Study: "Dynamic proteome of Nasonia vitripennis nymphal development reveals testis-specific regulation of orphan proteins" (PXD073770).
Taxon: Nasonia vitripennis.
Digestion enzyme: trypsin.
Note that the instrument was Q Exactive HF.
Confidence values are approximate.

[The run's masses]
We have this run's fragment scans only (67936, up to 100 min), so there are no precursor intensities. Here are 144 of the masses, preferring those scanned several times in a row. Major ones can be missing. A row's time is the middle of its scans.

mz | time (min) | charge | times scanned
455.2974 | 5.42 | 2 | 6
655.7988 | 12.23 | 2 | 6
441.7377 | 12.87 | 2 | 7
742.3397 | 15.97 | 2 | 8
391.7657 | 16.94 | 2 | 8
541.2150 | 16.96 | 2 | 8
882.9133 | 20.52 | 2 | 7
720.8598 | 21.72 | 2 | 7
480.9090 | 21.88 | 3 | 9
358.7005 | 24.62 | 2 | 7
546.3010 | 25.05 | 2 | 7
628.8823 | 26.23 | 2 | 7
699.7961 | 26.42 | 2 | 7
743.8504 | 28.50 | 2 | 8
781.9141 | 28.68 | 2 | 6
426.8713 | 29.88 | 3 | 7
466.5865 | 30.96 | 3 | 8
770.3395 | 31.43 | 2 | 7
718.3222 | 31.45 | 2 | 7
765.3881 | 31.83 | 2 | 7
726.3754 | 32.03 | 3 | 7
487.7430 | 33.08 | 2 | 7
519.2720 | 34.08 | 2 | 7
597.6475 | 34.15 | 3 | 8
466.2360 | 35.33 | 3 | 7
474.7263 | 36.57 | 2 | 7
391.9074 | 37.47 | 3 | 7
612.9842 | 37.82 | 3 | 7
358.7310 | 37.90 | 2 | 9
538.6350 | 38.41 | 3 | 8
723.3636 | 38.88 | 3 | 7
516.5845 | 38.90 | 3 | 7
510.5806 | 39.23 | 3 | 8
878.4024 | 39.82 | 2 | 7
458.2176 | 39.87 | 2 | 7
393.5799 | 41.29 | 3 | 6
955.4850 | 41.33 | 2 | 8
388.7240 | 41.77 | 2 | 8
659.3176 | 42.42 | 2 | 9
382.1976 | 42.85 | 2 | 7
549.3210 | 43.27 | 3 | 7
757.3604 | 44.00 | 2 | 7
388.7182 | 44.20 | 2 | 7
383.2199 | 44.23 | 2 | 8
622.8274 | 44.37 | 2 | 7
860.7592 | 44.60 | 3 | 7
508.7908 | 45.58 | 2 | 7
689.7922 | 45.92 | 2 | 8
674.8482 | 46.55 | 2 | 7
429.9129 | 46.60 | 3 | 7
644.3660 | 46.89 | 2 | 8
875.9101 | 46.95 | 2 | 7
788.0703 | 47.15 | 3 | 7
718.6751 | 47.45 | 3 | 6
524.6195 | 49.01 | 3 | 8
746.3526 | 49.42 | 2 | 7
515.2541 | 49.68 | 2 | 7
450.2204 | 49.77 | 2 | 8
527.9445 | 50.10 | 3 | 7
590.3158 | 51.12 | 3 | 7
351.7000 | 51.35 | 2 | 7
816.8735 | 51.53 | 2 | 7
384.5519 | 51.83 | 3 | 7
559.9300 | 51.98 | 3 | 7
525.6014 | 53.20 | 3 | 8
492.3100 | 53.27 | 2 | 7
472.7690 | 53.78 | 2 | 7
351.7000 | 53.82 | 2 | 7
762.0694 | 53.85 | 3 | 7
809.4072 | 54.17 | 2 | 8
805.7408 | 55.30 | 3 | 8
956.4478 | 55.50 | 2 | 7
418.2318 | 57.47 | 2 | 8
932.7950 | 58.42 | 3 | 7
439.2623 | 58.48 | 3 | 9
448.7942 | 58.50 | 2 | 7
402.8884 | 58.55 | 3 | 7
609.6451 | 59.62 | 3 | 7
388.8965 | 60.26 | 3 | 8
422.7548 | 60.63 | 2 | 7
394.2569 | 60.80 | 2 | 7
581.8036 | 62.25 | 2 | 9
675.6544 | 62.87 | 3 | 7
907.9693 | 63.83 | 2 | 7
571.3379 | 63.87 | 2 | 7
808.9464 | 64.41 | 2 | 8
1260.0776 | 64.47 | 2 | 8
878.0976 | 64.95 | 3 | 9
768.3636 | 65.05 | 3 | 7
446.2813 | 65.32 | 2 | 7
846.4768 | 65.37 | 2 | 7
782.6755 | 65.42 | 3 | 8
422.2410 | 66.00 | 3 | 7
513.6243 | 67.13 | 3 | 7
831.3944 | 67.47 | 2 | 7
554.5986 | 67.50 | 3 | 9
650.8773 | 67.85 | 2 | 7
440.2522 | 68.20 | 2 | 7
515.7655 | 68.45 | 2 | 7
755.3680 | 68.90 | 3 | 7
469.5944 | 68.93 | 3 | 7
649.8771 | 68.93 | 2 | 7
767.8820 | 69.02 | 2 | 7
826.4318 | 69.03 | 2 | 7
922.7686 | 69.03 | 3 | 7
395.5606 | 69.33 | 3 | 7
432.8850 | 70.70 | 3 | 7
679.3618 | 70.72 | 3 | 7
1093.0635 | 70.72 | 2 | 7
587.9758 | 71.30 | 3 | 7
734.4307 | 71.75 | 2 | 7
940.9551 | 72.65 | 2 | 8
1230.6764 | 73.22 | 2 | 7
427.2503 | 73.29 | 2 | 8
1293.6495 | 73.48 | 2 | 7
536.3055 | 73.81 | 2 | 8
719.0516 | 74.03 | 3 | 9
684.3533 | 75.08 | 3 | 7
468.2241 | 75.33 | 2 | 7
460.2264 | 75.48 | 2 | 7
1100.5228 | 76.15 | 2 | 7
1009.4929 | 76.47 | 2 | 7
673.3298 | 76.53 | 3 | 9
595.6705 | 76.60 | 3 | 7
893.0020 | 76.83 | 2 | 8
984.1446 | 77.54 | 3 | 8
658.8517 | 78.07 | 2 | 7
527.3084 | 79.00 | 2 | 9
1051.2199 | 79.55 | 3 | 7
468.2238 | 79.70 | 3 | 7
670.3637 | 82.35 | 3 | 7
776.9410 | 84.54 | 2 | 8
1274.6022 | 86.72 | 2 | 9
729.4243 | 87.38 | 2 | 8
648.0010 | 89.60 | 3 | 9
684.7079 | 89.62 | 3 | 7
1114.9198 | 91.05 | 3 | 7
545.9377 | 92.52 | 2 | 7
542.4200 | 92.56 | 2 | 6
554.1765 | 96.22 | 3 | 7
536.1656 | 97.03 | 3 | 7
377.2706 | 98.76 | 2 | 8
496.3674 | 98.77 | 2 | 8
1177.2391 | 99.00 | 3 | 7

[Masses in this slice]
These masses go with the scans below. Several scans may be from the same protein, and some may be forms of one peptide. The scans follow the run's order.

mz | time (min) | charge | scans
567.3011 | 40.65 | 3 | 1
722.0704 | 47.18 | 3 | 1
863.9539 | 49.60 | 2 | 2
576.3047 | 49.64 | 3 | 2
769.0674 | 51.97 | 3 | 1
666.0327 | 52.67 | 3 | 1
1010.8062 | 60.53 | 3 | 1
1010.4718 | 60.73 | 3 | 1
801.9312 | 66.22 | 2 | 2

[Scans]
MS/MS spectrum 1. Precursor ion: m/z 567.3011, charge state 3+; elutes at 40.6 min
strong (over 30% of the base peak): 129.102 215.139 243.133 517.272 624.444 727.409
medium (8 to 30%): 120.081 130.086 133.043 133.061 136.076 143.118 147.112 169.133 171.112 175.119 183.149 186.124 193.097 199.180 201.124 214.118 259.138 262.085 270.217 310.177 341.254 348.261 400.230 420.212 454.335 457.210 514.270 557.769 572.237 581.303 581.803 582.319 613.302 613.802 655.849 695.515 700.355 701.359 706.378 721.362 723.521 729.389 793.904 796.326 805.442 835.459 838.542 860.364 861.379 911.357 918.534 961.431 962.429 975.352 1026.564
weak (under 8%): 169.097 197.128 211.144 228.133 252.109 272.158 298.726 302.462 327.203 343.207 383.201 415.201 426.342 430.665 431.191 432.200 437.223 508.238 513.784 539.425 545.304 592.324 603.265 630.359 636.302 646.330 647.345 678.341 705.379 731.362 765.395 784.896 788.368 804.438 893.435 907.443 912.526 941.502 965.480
Suggested sequence: IEFFHNGKPLPSASR
Assignment confidence: 0.99
Peak annotations: y1 +R = 175.119; y4 +SAS = 420.212; y5 +P = 517.272; y5^2 = 259.138; y6 +L = 630.359; y7 +P = 727.409; y9 +GK = 912.526; y10 +N = 1026.564; y10^2 = 513.784; y11^2 +H = 582.319; y12^2 +F = 655.849; y13^2 +F = 729.389; y14^2 +E = 793.904; b2 +IE = 243.133; b6 = 788.368; b10^2 = 592.324; y12-17^2 = 647.345; y14-18^2 = 784.896; a2 = 215.139; internal FFH = 432.200; internal HNGK = 437.223; imm(F) = 120.081

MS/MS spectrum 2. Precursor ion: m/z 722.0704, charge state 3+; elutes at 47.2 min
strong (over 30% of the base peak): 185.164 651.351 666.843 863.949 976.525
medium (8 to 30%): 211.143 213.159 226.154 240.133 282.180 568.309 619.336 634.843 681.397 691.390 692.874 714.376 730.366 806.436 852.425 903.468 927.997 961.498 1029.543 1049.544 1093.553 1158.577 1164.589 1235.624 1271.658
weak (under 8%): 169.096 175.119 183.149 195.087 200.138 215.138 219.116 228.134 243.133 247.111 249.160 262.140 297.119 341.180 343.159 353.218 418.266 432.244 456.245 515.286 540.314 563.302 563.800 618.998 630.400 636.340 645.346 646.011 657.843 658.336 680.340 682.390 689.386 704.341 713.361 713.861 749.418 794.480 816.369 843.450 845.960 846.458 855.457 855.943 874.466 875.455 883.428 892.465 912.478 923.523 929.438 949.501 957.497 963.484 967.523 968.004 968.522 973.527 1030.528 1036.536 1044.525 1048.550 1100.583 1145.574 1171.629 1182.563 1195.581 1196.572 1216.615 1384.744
Suggested sequence: VIPKDNIILESQRPEGLDK
Assignment confidence: 0.99
Peak annotations: y2 +DK = 262.140; y4 +GL = 432.244; y6 +PE = 658.336; y9 +SQR = 1029.543; y10 +E = 1158.577; y11 +L = 1271.658; y11^2 = 636.340; y12 +I = 1384.744; y12^2 = 692.874; y13^2 +I = 749.418; y14^2 +N = 806.436; y15^2 +D = 863.949; y16^2 +K = 927.997; y16^3 = 618.998; y17^2 +P = 976.525; y17^3 = 651.351; b2 +VI = 213.159; y17-18^2 = 967.523; y17-17^2 = 968.004; b4-17^2 = 211.143; a2 = 185.164; internal PKD = 341.180; internal DNI = 343.159; internal DNII = 456.245; internal PKDNI = 568.309; internal PKDNII = 681.397; y16^3 13C = 619.336

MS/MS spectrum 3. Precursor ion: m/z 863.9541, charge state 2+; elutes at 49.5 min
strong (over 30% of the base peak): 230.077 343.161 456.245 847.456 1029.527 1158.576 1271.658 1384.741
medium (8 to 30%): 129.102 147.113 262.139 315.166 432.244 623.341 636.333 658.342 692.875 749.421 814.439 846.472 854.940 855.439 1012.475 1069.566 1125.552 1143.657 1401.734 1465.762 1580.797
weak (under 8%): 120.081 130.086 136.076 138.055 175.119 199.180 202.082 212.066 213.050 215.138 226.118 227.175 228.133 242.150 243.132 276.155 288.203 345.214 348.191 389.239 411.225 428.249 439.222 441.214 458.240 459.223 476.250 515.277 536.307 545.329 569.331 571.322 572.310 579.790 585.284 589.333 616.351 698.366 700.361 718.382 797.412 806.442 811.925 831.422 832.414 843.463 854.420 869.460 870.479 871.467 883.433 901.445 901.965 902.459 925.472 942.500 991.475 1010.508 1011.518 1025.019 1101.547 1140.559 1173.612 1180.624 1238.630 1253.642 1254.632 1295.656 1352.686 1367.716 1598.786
Against scan 2, the neutral mass is about 437.30 Da lighter. Shared peaks include scan 2's y9, y10, y11, y11^2, y12, y12^2, y13^2 and y14^2.
Suggested sequence: DNIILESQRPEGLDK
Assignment confidence: 0.99
Peak annotations: y1 +K = 147.113; y2 +D = 262.139; y4 +GL = 432.244; y6 +PE = 658.342; y7 +R = 814.439; y8 +Q = 942.500; y9 +S = 1029.527; y10 +E = 1158.576; y10^2 = 579.790; y11 +L = 1271.658; y11^2 = 636.333; y12 +I = 1384.741; y12^2 = 692.875; y13^2 +I = 749.421; y14^2 +N = 806.442; b2 +DN = 230.077; b3 +I = 343.161; b4 +I = 456.245; b5 +L = 569.331; b6 +E = 698.366; b9 +SQR = 1069.566; b11 +PE = 1295.656; b12 +G = 1352.686; b13 +L = 1465.762; b14 +D = 1580.797; y1-18 = 129.102; y1-17 = 130.086; y7-17 = 797.412; y8-17 = 925.472; y9-18 = 1011.518; y10-18 = 1140.559; y11-18 = 1253.642; y11-17 = 1254.632; y12-17 = 1367.716; b2-18 = 212.066; b2-17 = 213.050; b4-17 = 439.222; a2 = 202.082; a3 = 315.166; a4 = 428.249; precursor-18^2 = 854.940; precursor-17^2 = 855.439; internal II-28 = 199.180; internal LE-28 = 215.138; internal II = 227.175; internal NI = 228.133; internal LE = 243.132

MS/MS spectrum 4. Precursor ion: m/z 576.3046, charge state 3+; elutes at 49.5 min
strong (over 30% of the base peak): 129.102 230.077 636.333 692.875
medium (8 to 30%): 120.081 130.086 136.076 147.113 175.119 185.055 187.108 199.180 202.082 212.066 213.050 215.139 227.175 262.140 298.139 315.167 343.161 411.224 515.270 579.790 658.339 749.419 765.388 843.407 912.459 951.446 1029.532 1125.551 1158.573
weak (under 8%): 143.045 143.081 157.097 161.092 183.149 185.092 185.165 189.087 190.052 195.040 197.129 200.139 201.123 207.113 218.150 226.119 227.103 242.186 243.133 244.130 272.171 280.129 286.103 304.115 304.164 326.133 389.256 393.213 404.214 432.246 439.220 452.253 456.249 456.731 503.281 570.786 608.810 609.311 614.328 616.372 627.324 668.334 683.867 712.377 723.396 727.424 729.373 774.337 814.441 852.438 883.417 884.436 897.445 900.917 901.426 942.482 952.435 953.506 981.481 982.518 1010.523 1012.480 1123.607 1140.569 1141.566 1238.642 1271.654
Same neutral mass as scan 3, in a different charge state and at about the same time. Shared peaks include scan 3's y7, y9, y10, y10^2, y11, y11^2, y12^2 and y13^2.
Suggested sequence: DNIILESQRPEGLDK
Assignment confidence: 0.99
Peak annotations: y1 +K = 147.113; y2 +D = 262.140; y4 +GL = 432.246; y6 +PE = 658.339; y7 +R = 814.441; y9 +SQ = 1029.532; y9^2 = 515.270; y10 +E = 1158.573; y10^2 = 579.790; y11 +L = 1271.654; y11^2 = 636.333; y12^2 +I = 692.875; y13^2 +I = 749.419; b2 +DN = 230.077; b3 +I = 343.161; b4 +I = 456.249; y1-18 = 129.102; y1-17 = 130.086; y2-18 = 244.130; y10-18 = 1140.569; y10-18^2 = 570.786; y11-18^2 = 627.324; y12-18^2 = 683.867; b2-18 = 212.066; b2-17 = 213.050; b3-17 = 326.133; b4-17 = 439.220; b12-17^2 = 668.334; a2 = 202.082; a3 = 315.167; internal II-28 = 199.180; internal LE-28 = 215.139; internal PE = 227.103; internal II = 227.175; internal LE = 243.133; y10-18 13C = 1141.566

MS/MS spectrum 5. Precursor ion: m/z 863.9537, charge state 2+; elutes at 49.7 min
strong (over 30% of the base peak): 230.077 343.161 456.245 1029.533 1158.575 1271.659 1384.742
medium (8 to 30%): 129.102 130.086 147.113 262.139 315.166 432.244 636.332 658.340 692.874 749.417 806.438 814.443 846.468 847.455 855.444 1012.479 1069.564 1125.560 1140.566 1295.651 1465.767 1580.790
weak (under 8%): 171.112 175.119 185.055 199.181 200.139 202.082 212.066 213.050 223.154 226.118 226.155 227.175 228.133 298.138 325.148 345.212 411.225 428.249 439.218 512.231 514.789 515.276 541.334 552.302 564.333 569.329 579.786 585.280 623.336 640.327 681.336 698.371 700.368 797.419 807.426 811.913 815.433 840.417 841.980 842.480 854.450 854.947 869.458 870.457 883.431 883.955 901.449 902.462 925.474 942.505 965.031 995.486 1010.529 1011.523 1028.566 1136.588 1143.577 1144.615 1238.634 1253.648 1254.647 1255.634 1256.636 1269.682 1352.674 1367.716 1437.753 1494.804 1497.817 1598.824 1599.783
The same precursor as scan 3 and at about the same time. Shared peaks include scan 3's y10, y10^2, y11, y11^2, y12, y12^2, y13^2 and y14^2.
Suggested sequence: DNIILESQRPEGLDK
Assignment confidence: 0.99
Peak annotations: y1 +K = 147.113; y2 +D = 262.139; y4 +GL = 432.244; y6 +PE = 658.340; y7 +R = 814.443; y8 +Q = 942.505; y9 +S = 1029.533; y10 +E = 1158.575; y10^2 = 579.786; y11 +L = 1271.659; y11^2 = 636.332; y12 +I = 1384.742; y12^2 = 692.874; y13 +I = 1497.817; y13^2 = 749.417; y14^2 +N = 806.438; b2 +DN = 230.077; b3 +I = 343.161; b4 +I = 456.245; b5 +L = 569.329; b6 +E = 698.371; b9 +SQR = 1069.564; b11 +PE = 1295.651; b12 +G = 1352.674; b13 +L = 1465.767; b14 +D = 1580.790; y1-18 = 129.102; y1-17 = 130.086; y6-18 = 640.327; y7-17 = 797.419; y8-17 = 925.474; y9-18 = 1011.523; y10-18 = 1140.566; y11-18 = 1253.648; y12-17 = 1367.716; b2-18 = 212.066; b2-17 = 213.050; b3-18 = 325.148; b4-17 = 439.218; b5-17 = 552.302; a2 = 202.082; a3 = 315.166; a4 = 428.249; a5 = 541.334; precursor-18^2 = 854.947; precursor-17^2 = 855.444; internal GL = 171.112; internal II-28 = 199.181; internal NI-28 = 200.139; internal II = 227.175; internal NI = 228.133; internal PEGLD = 512.231; y11-18 13C = 1254.647

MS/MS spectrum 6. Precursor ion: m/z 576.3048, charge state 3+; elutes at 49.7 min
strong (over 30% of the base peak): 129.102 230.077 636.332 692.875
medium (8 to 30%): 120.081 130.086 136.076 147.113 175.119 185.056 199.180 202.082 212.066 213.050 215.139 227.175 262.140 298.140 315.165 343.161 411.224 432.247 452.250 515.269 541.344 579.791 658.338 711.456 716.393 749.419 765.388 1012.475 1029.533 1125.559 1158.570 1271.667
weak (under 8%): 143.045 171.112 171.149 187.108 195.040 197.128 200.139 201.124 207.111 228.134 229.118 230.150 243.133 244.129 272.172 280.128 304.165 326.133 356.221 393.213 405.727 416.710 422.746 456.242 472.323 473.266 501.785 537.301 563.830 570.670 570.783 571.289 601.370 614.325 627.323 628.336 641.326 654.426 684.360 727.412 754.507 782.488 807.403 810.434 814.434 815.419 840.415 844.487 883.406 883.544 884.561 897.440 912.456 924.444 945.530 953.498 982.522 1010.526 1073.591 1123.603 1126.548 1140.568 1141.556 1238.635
Same neutral mass as scan 5, in a different charge state and at about the same time. The peaks in common include that scan's y7, y9, y10, y10^2, y11, y11^2, y12^2 and y13^2.
Suggested sequence: DNIILESQRPEGLDK
Assignment confidence: 0.99
Peak annotations: y1 +K = 147.113; y2 +D = 262.140; y4 +GL = 432.247; y6 +PE = 658.338; y7 +R = 814.434; y9 +SQ = 1029.533; y9^2 = 515.269; y10 +E = 1158.570; y10^2 = 579.791; y11 +L = 1271.667; y11^2 = 636.332; y12^2 +I = 692.875; y13^2 +I = 749.419; b2 +DN = 230.077; b3 +I = 343.161; b4 +I = 456.242; y1-18 = 129.102; y1-17 = 130.086; y2-18 = 244.129; y10-18 = 1140.568; y10-17 = 1141.556; y10-18^2 = 570.783; y11-18^2 = 627.323; y12-17^2 = 684.360; b2-18 = 212.066; b2-17 = 213.050; b3-17 = 326.133; a2 = 202.082; a3 = 315.165; internal GL = 171.112; internal II-28 = 199.180; internal NI-28 = 200.139; internal LD-28 = 201.124; internal LE-28 = 215.139; internal II = 227.175; internal NI = 228.134; internal LD = 229.118; internal LE = 243.133; internal ILE = 356.221; y10-18^2 13C = 571.289

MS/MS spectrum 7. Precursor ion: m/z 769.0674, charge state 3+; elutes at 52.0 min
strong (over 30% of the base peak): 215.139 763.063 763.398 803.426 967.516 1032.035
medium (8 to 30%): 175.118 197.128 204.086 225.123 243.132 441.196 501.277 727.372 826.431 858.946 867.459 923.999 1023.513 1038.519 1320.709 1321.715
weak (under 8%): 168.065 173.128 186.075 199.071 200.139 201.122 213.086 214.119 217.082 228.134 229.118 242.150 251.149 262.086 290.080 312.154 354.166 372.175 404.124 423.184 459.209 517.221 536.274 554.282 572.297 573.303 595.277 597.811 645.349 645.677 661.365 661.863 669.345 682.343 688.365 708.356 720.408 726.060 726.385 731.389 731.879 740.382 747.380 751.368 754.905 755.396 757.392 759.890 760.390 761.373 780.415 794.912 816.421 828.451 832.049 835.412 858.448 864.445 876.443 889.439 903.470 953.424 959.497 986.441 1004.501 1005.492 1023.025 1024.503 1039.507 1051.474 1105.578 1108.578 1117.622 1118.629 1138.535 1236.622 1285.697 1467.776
Suggested sequence: ELESLQPWKRPDVPEPQTR
Assignment confidence: 0.99
Peak annotations: y1 +R = 175.118; y4 +PQT = 501.277; y6 +PE = 727.372; y7 +V = 826.431; y9 +PD = 1038.519; y10^2 +R = 597.811; y11^2 +K = 661.863; y12^2 +W = 754.905; y13^2 +P = 803.426; y14^2 +Q = 867.459; y15^2 +L = 923.999; y16^2 +S = 967.516; y16^3 = 645.349; y17^2 +E = 1032.035; b2 +EL = 243.132; b3 +E = 372.175; b4 +S = 459.209; b5 +L = 572.297; b12^2 = 740.382; y13-17^2 = 794.912; y14-18^2 = 858.448; y14-17^2 = 858.946; y17-18^2 = 1023.025; y17-17^2 = 1023.513; b2-18 = 225.123; b3-18 = 354.166; b4-18 = 441.196; b5-18 = 554.282; b6-18 = 682.343; a2 = 215.139; precursor-18^3 = 763.063; precursor-17^3 = 763.398; internal SL-28 = 173.128; internal VP = 197.128; internal ES-18 = 199.071; internal SL = 201.122; internal PD = 213.086; internal ES = 217.082; internal LQ = 242.150; internal PDV = 312.154; internal PWKRPD = 780.415

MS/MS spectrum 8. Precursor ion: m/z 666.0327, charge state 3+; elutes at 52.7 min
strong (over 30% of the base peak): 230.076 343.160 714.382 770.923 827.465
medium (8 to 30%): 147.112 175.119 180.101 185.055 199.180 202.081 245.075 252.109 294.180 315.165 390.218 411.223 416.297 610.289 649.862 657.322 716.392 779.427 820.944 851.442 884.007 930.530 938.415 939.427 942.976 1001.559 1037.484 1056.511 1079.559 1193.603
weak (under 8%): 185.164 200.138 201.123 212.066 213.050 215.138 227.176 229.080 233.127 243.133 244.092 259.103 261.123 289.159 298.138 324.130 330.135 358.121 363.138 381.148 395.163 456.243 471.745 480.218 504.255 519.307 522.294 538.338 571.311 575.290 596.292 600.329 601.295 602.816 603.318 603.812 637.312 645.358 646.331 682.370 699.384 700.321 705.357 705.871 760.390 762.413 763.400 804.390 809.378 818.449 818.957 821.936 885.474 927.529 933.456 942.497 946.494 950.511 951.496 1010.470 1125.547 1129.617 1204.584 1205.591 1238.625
Compared with scan 3, the neutral mass is about 269.18 Da heavier. The peaks in common include that scan's b2, b3 and b4. Moved by the same mass, divided by the ion's charge: scan 3's y1 to 416.297 (y3 here), y6 to 927.529 (y8 here), y10^2 to 714.382 (y12^2 here), y11^2 to 770.923 (y13^2 here), y12^2 to 827.465 (y14^2 here).
Suggested sequence: DNIILESQRPEGLDKIR
Assignment confidence: 0.99
Peak annotations: y1 +R = 175.119; y3 +KI = 416.297; y8 = 927.529; y11^2 +SQR = 649.862; y12^2 +E = 714.382; y13^2 +L = 770.923; y14^2 +I = 827.465; y15^2 +I = 884.007; b2 +DN = 230.076; b3 +I = 343.160; b4 +I = 456.243; y3-17^2 = 200.138; y12-17^2 = 705.871; y13-17^2 = 762.413; y14-17^2 = 818.957; b2-18 = 212.066; b2-17 = 213.050; a2 = 202.081; a3 = 315.165; internal II-28 = 199.180; internal LE-28 = 215.138; internal II = 227.176; internal LE = 243.133
Likely also present: NSGAATIAVEELR, 2+, precursor 665.85. Ions: b3 = 259.103; y5 = 645.358; y6 = 716.392; y9 = 1001.559; y11 = 1129.617

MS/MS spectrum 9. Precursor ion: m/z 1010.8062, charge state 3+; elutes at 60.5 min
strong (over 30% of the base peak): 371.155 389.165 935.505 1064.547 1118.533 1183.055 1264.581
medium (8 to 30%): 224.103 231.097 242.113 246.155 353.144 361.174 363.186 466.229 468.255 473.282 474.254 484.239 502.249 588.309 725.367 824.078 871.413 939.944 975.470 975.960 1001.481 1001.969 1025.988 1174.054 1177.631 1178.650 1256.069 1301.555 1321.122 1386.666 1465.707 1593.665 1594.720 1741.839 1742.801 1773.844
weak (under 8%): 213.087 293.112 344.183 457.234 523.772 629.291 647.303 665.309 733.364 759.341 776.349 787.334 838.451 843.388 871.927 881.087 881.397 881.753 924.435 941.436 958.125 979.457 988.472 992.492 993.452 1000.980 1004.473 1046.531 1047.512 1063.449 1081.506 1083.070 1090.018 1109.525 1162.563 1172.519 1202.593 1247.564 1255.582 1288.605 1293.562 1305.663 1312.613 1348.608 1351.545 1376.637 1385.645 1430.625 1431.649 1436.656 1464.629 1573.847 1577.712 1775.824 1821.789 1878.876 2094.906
Suggested sequence: GTTEIYEGQTAHFEC(cam)QIEPLHDANLR at M+1
Assignment confidence: 0.99
Peak annotations: y4 = 473.282; y5 +D = 588.309; y6 +H = 725.367; y6^2 = 363.186; y7 +L = 838.451; y8 +P = 935.505; y8^2 = 468.255; y9 +E = 1064.547; y10 +I = 1177.631; y12 +C(cam)Q = 1465.707; y12^2 = 733.364; y14 +FE = 1741.839; y14^2 = 871.413; y15 +H = 1878.876; y15^2 = 939.944; y16^2 +A = 975.470; y17^2 +T = 1025.988; y18^2 +Q = 1090.018; y19^2 +G = 1118.533; y20^2 +E = 1183.055; y21^2 +Y = 1264.581; y22^2 +I = 1321.122; y23^2 +E = 1385.645; b4 = 389.165; b5 +I = 502.249; b6 +Y = 665.309; b18 = 2094.906; y9-18 = 1046.531; y9-17 = 1047.512; y9-18^2 = 523.772; y18-17^2 = 1081.506; y19-18^2 = 1109.525; y20-18^2 = 1174.054; y21-18^2 = 1255.582; y21-17^2 = 1256.069; y22-17^2 = 1312.613; y23-18^2 = 1376.637; b3-18 = 242.113; b4-18 = 371.155; b5-18 = 484.239; b6-18 = 647.303; b7-18 = 776.349; b10-17 = 1063.449; a4 = 361.174; a5 = 474.254; precursor-18^3 = 1004.473; internal TE-18 = 213.087; internal TE = 231.097; internal YE = 293.112; internal TEI = 344.183

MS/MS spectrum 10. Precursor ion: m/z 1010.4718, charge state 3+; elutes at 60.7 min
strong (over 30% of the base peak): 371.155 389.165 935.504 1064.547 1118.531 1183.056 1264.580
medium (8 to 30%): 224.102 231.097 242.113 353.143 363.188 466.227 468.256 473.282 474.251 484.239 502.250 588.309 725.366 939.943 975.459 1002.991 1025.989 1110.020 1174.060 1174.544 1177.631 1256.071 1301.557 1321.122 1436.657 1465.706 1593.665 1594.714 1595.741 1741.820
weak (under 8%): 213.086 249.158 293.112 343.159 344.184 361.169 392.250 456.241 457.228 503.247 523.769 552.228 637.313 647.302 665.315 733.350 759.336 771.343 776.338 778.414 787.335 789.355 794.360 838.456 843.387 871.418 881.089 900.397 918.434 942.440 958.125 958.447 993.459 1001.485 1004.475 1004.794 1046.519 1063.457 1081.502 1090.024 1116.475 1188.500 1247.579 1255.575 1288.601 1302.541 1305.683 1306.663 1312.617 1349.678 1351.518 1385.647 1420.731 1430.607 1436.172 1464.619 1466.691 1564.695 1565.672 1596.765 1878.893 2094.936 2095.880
Suggested sequence: GTTEIYEGQTAHFEC(cam)QIEPLHDANLR
Assignment confidence: 0.99
Peak annotations: y4 = 473.282; y5 +D = 588.309; y6 +H = 725.366; y6^2 = 363.188; y7 +L = 838.456; y8 +P = 935.504; y8^2 = 468.256; y9 +E = 1064.547; y10 +I = 1177.631; y11 +Q = 1305.683; y12 +C(cam) = 1465.706; y14 +FE = 1741.820; y14^2 = 871.418; y15 +H = 1878.893; y15^2 = 939.943; y16^2 +A = 975.459; y17^2 +T = 1025.989; y18^2 +Q = 1090.024; y19^2 +G = 1118.531; y20^2 +E = 1183.056; y21^2 +Y = 1264.580; y22^2 +I = 1321.122; y23^2 +E = 1385.647; y24^2 +T = 1436.172; b4 = 389.165; b5 +I = 502.250; b6 +Y = 665.315; b7 +E = 794.360; b14 = 1564.695; b18 = 2094.936; y9-18^2 = 523.769; y18-17^2 = 1081.502; y19-17^2 = 1110.020; y20-18^2 = 1174.060; y20-17^2 = 1174.544; y21-18^2 = 1255.575; y21-17^2 = 1256.071; y22-17^2 = 1312.617; b3-18 = 242.113; b4-18 = 371.155; b5-18 = 484.239; b6-18 = 647.302; b7-18 = 776.338; b10-17 = 1063.457; a4 = 361.169; precursor-18^3 = 1004.475; precursor-17^3 = 1004.794; internal TE-18 = 213.086; internal TE = 231.097; internal YE = 293.112; internal TEI = 344.184

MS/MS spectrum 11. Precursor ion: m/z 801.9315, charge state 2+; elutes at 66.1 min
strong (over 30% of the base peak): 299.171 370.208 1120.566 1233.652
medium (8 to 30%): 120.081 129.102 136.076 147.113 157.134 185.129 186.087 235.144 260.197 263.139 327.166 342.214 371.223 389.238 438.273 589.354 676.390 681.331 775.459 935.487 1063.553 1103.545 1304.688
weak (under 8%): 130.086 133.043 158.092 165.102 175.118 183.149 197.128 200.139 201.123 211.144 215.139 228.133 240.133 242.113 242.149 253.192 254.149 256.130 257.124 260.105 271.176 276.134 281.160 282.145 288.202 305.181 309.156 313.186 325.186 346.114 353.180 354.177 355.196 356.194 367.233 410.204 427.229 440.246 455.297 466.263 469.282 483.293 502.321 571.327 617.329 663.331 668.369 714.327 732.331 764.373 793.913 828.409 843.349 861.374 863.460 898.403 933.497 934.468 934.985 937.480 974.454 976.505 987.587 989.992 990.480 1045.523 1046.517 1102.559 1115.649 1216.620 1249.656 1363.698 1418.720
Suggested sequence: AINALGQC(cam)VSSIELK
Assignment confidence: 0.99
Peak annotations: y1 +K = 147.113; y2 +L = 260.197; y3 +E = 389.238; y4 +I = 502.321; y5 +S = 589.354; y6 +S = 676.390; y7 +V = 775.459; y8 +C(cam) = 935.487; y9 +Q = 1063.553; y10 +G = 1120.566; y11 +L = 1233.652; y11^2 = 617.329; y12 +A = 1304.688; y13 +N = 1418.720; b2 +AI = 185.129; b3 +N = 299.171; b4 +A = 370.208; b5 +L = 483.293; b7 +GQ = 668.369; b8 +C(cam) = 828.409; y1-18 = 129.102; y1-17 = 130.086; y9-17 = 1046.517; y10-18 = 1102.559; y10-17 = 1103.545; y11-17 = 1216.620; b3-18 = 281.160; b3-17 = 282.145; b4-17 = 353.180; b5-17 = 466.263; a2 = 157.134; a3 = 271.176; a4 = 342.214; a5 = 455.297; internal NA-28 = 158.092; internal NA = 186.087; internal IN-28 = 200.139; internal SI = 201.123; internal IN = 228.133; internal ALG = 242.149; internal C(cam)V = 260.105; internal NALG = 356.194; imm(C(cam)) = 133.043
Likely also present: VYFQGYGNINSVSIVTDKDTGK, 3+, precursor 802.41. Ions: b2 = 263.139; y3 = 305.181; y6 = 663.331; y7 = 764.373; y12 = 1249.656; y13 = 1363.698

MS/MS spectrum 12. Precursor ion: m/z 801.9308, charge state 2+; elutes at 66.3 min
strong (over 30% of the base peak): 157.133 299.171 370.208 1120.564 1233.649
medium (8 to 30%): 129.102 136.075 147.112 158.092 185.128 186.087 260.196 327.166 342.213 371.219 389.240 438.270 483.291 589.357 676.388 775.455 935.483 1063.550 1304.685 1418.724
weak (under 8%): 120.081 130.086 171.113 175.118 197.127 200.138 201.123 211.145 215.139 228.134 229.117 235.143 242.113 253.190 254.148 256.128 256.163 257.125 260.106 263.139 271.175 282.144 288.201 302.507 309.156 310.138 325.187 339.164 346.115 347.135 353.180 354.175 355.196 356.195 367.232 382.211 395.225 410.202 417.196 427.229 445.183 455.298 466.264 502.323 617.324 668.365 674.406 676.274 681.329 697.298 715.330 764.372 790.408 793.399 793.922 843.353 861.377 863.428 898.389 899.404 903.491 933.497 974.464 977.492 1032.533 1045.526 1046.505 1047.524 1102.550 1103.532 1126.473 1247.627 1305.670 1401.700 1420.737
Same precursor as scan 11 and at about the same time. The peaks in common include scan 11's y7, y8, y9, y10, y11, y11^2, y12 and y13.
Suggested sequence: AINALGQC(cam)VSSIELK
Assignment confidence: 0.99
Peak annotations: y1 +K = 147.112; y2 +L = 260.196; y3 +E = 389.240; y4 +I = 502.323; y5 +S = 589.357; y6 +S = 676.388; y7 +V = 775.455; y8 +C(cam) = 935.483; y9 +Q = 1063.550; y10 +G = 1120.564; y11 +L = 1233.649; y11^2 = 617.324; y12 +A = 1304.685; y13 +N = 1418.724; b2 +AI = 185.128; b3 +N = 299.171; b4 +A = 370.208; b5 +L = 483.291; b7 +GQ = 668.365; y1-18 = 129.102; y1-17 = 130.086; y9-18 = 1045.526; y9-17 = 1046.505; y10-18 = 1102.550; y10-17 = 1103.532; y13-17 = 1401.700; b3-17 = 282.144; b4-17 = 353.180; b5-17 = 466.264; a2 = 157.133; a3 = 271.175; a4 = 342.213; a5 = 455.298; internal NA-28 = 158.092; internal LG = 171.113; internal NA = 186.087; internal IN-28 = 200.138; internal SI = 201.123; internal IN = 228.134; internal C(cam)V = 260.106; internal GQC(cam) = 346.115; internal C(cam)VS = 347.135; internal NALG = 356.195; internal SSIE = 417.196; internal GQC(cam)V = 445.183

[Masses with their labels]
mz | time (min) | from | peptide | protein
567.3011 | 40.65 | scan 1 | IEFFHNGKPLPSASR | Titin (A0A7M7QQV0)
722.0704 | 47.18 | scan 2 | VIPKDNIILESQRPEGLDK | Titin (A0A7M7QQV0)
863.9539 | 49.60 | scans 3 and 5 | DNIILESQRPEGLDK | Titin (A0A7M7QQV0)
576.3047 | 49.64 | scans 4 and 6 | DNIILESQRPEGLDK | Titin (A0A7M7QQV0)
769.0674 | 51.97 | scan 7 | ELESLQPWKRPDVPEPQTR | Titin (A0A7M7QQV0)
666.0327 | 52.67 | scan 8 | DNIILESQRPEGLDKIR | Titin (A0A7M7QQV0)
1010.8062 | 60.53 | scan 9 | GTTEIYEGQTAHFEC(cam)QIEPLHDANLR at M+1 | Titin (A0A7M7QQV0)
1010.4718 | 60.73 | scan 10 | GTTEIYEGQTAHFEC(cam)QIEPLHDANLR | Titin (A0A7M7QQV0)
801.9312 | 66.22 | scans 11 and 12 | AINALGQC(cam)VSSIELK | Titin (A0A7M7QQV0)

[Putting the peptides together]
- Scans 1, 2, 3, 4, 5, 6, 7, 8, 9, 10, 11 and 12: 7 peptides of Titin (A0A7M7QQV0). These scans cover residues 2221-2261 and 2290-2344 of its 20151 residues.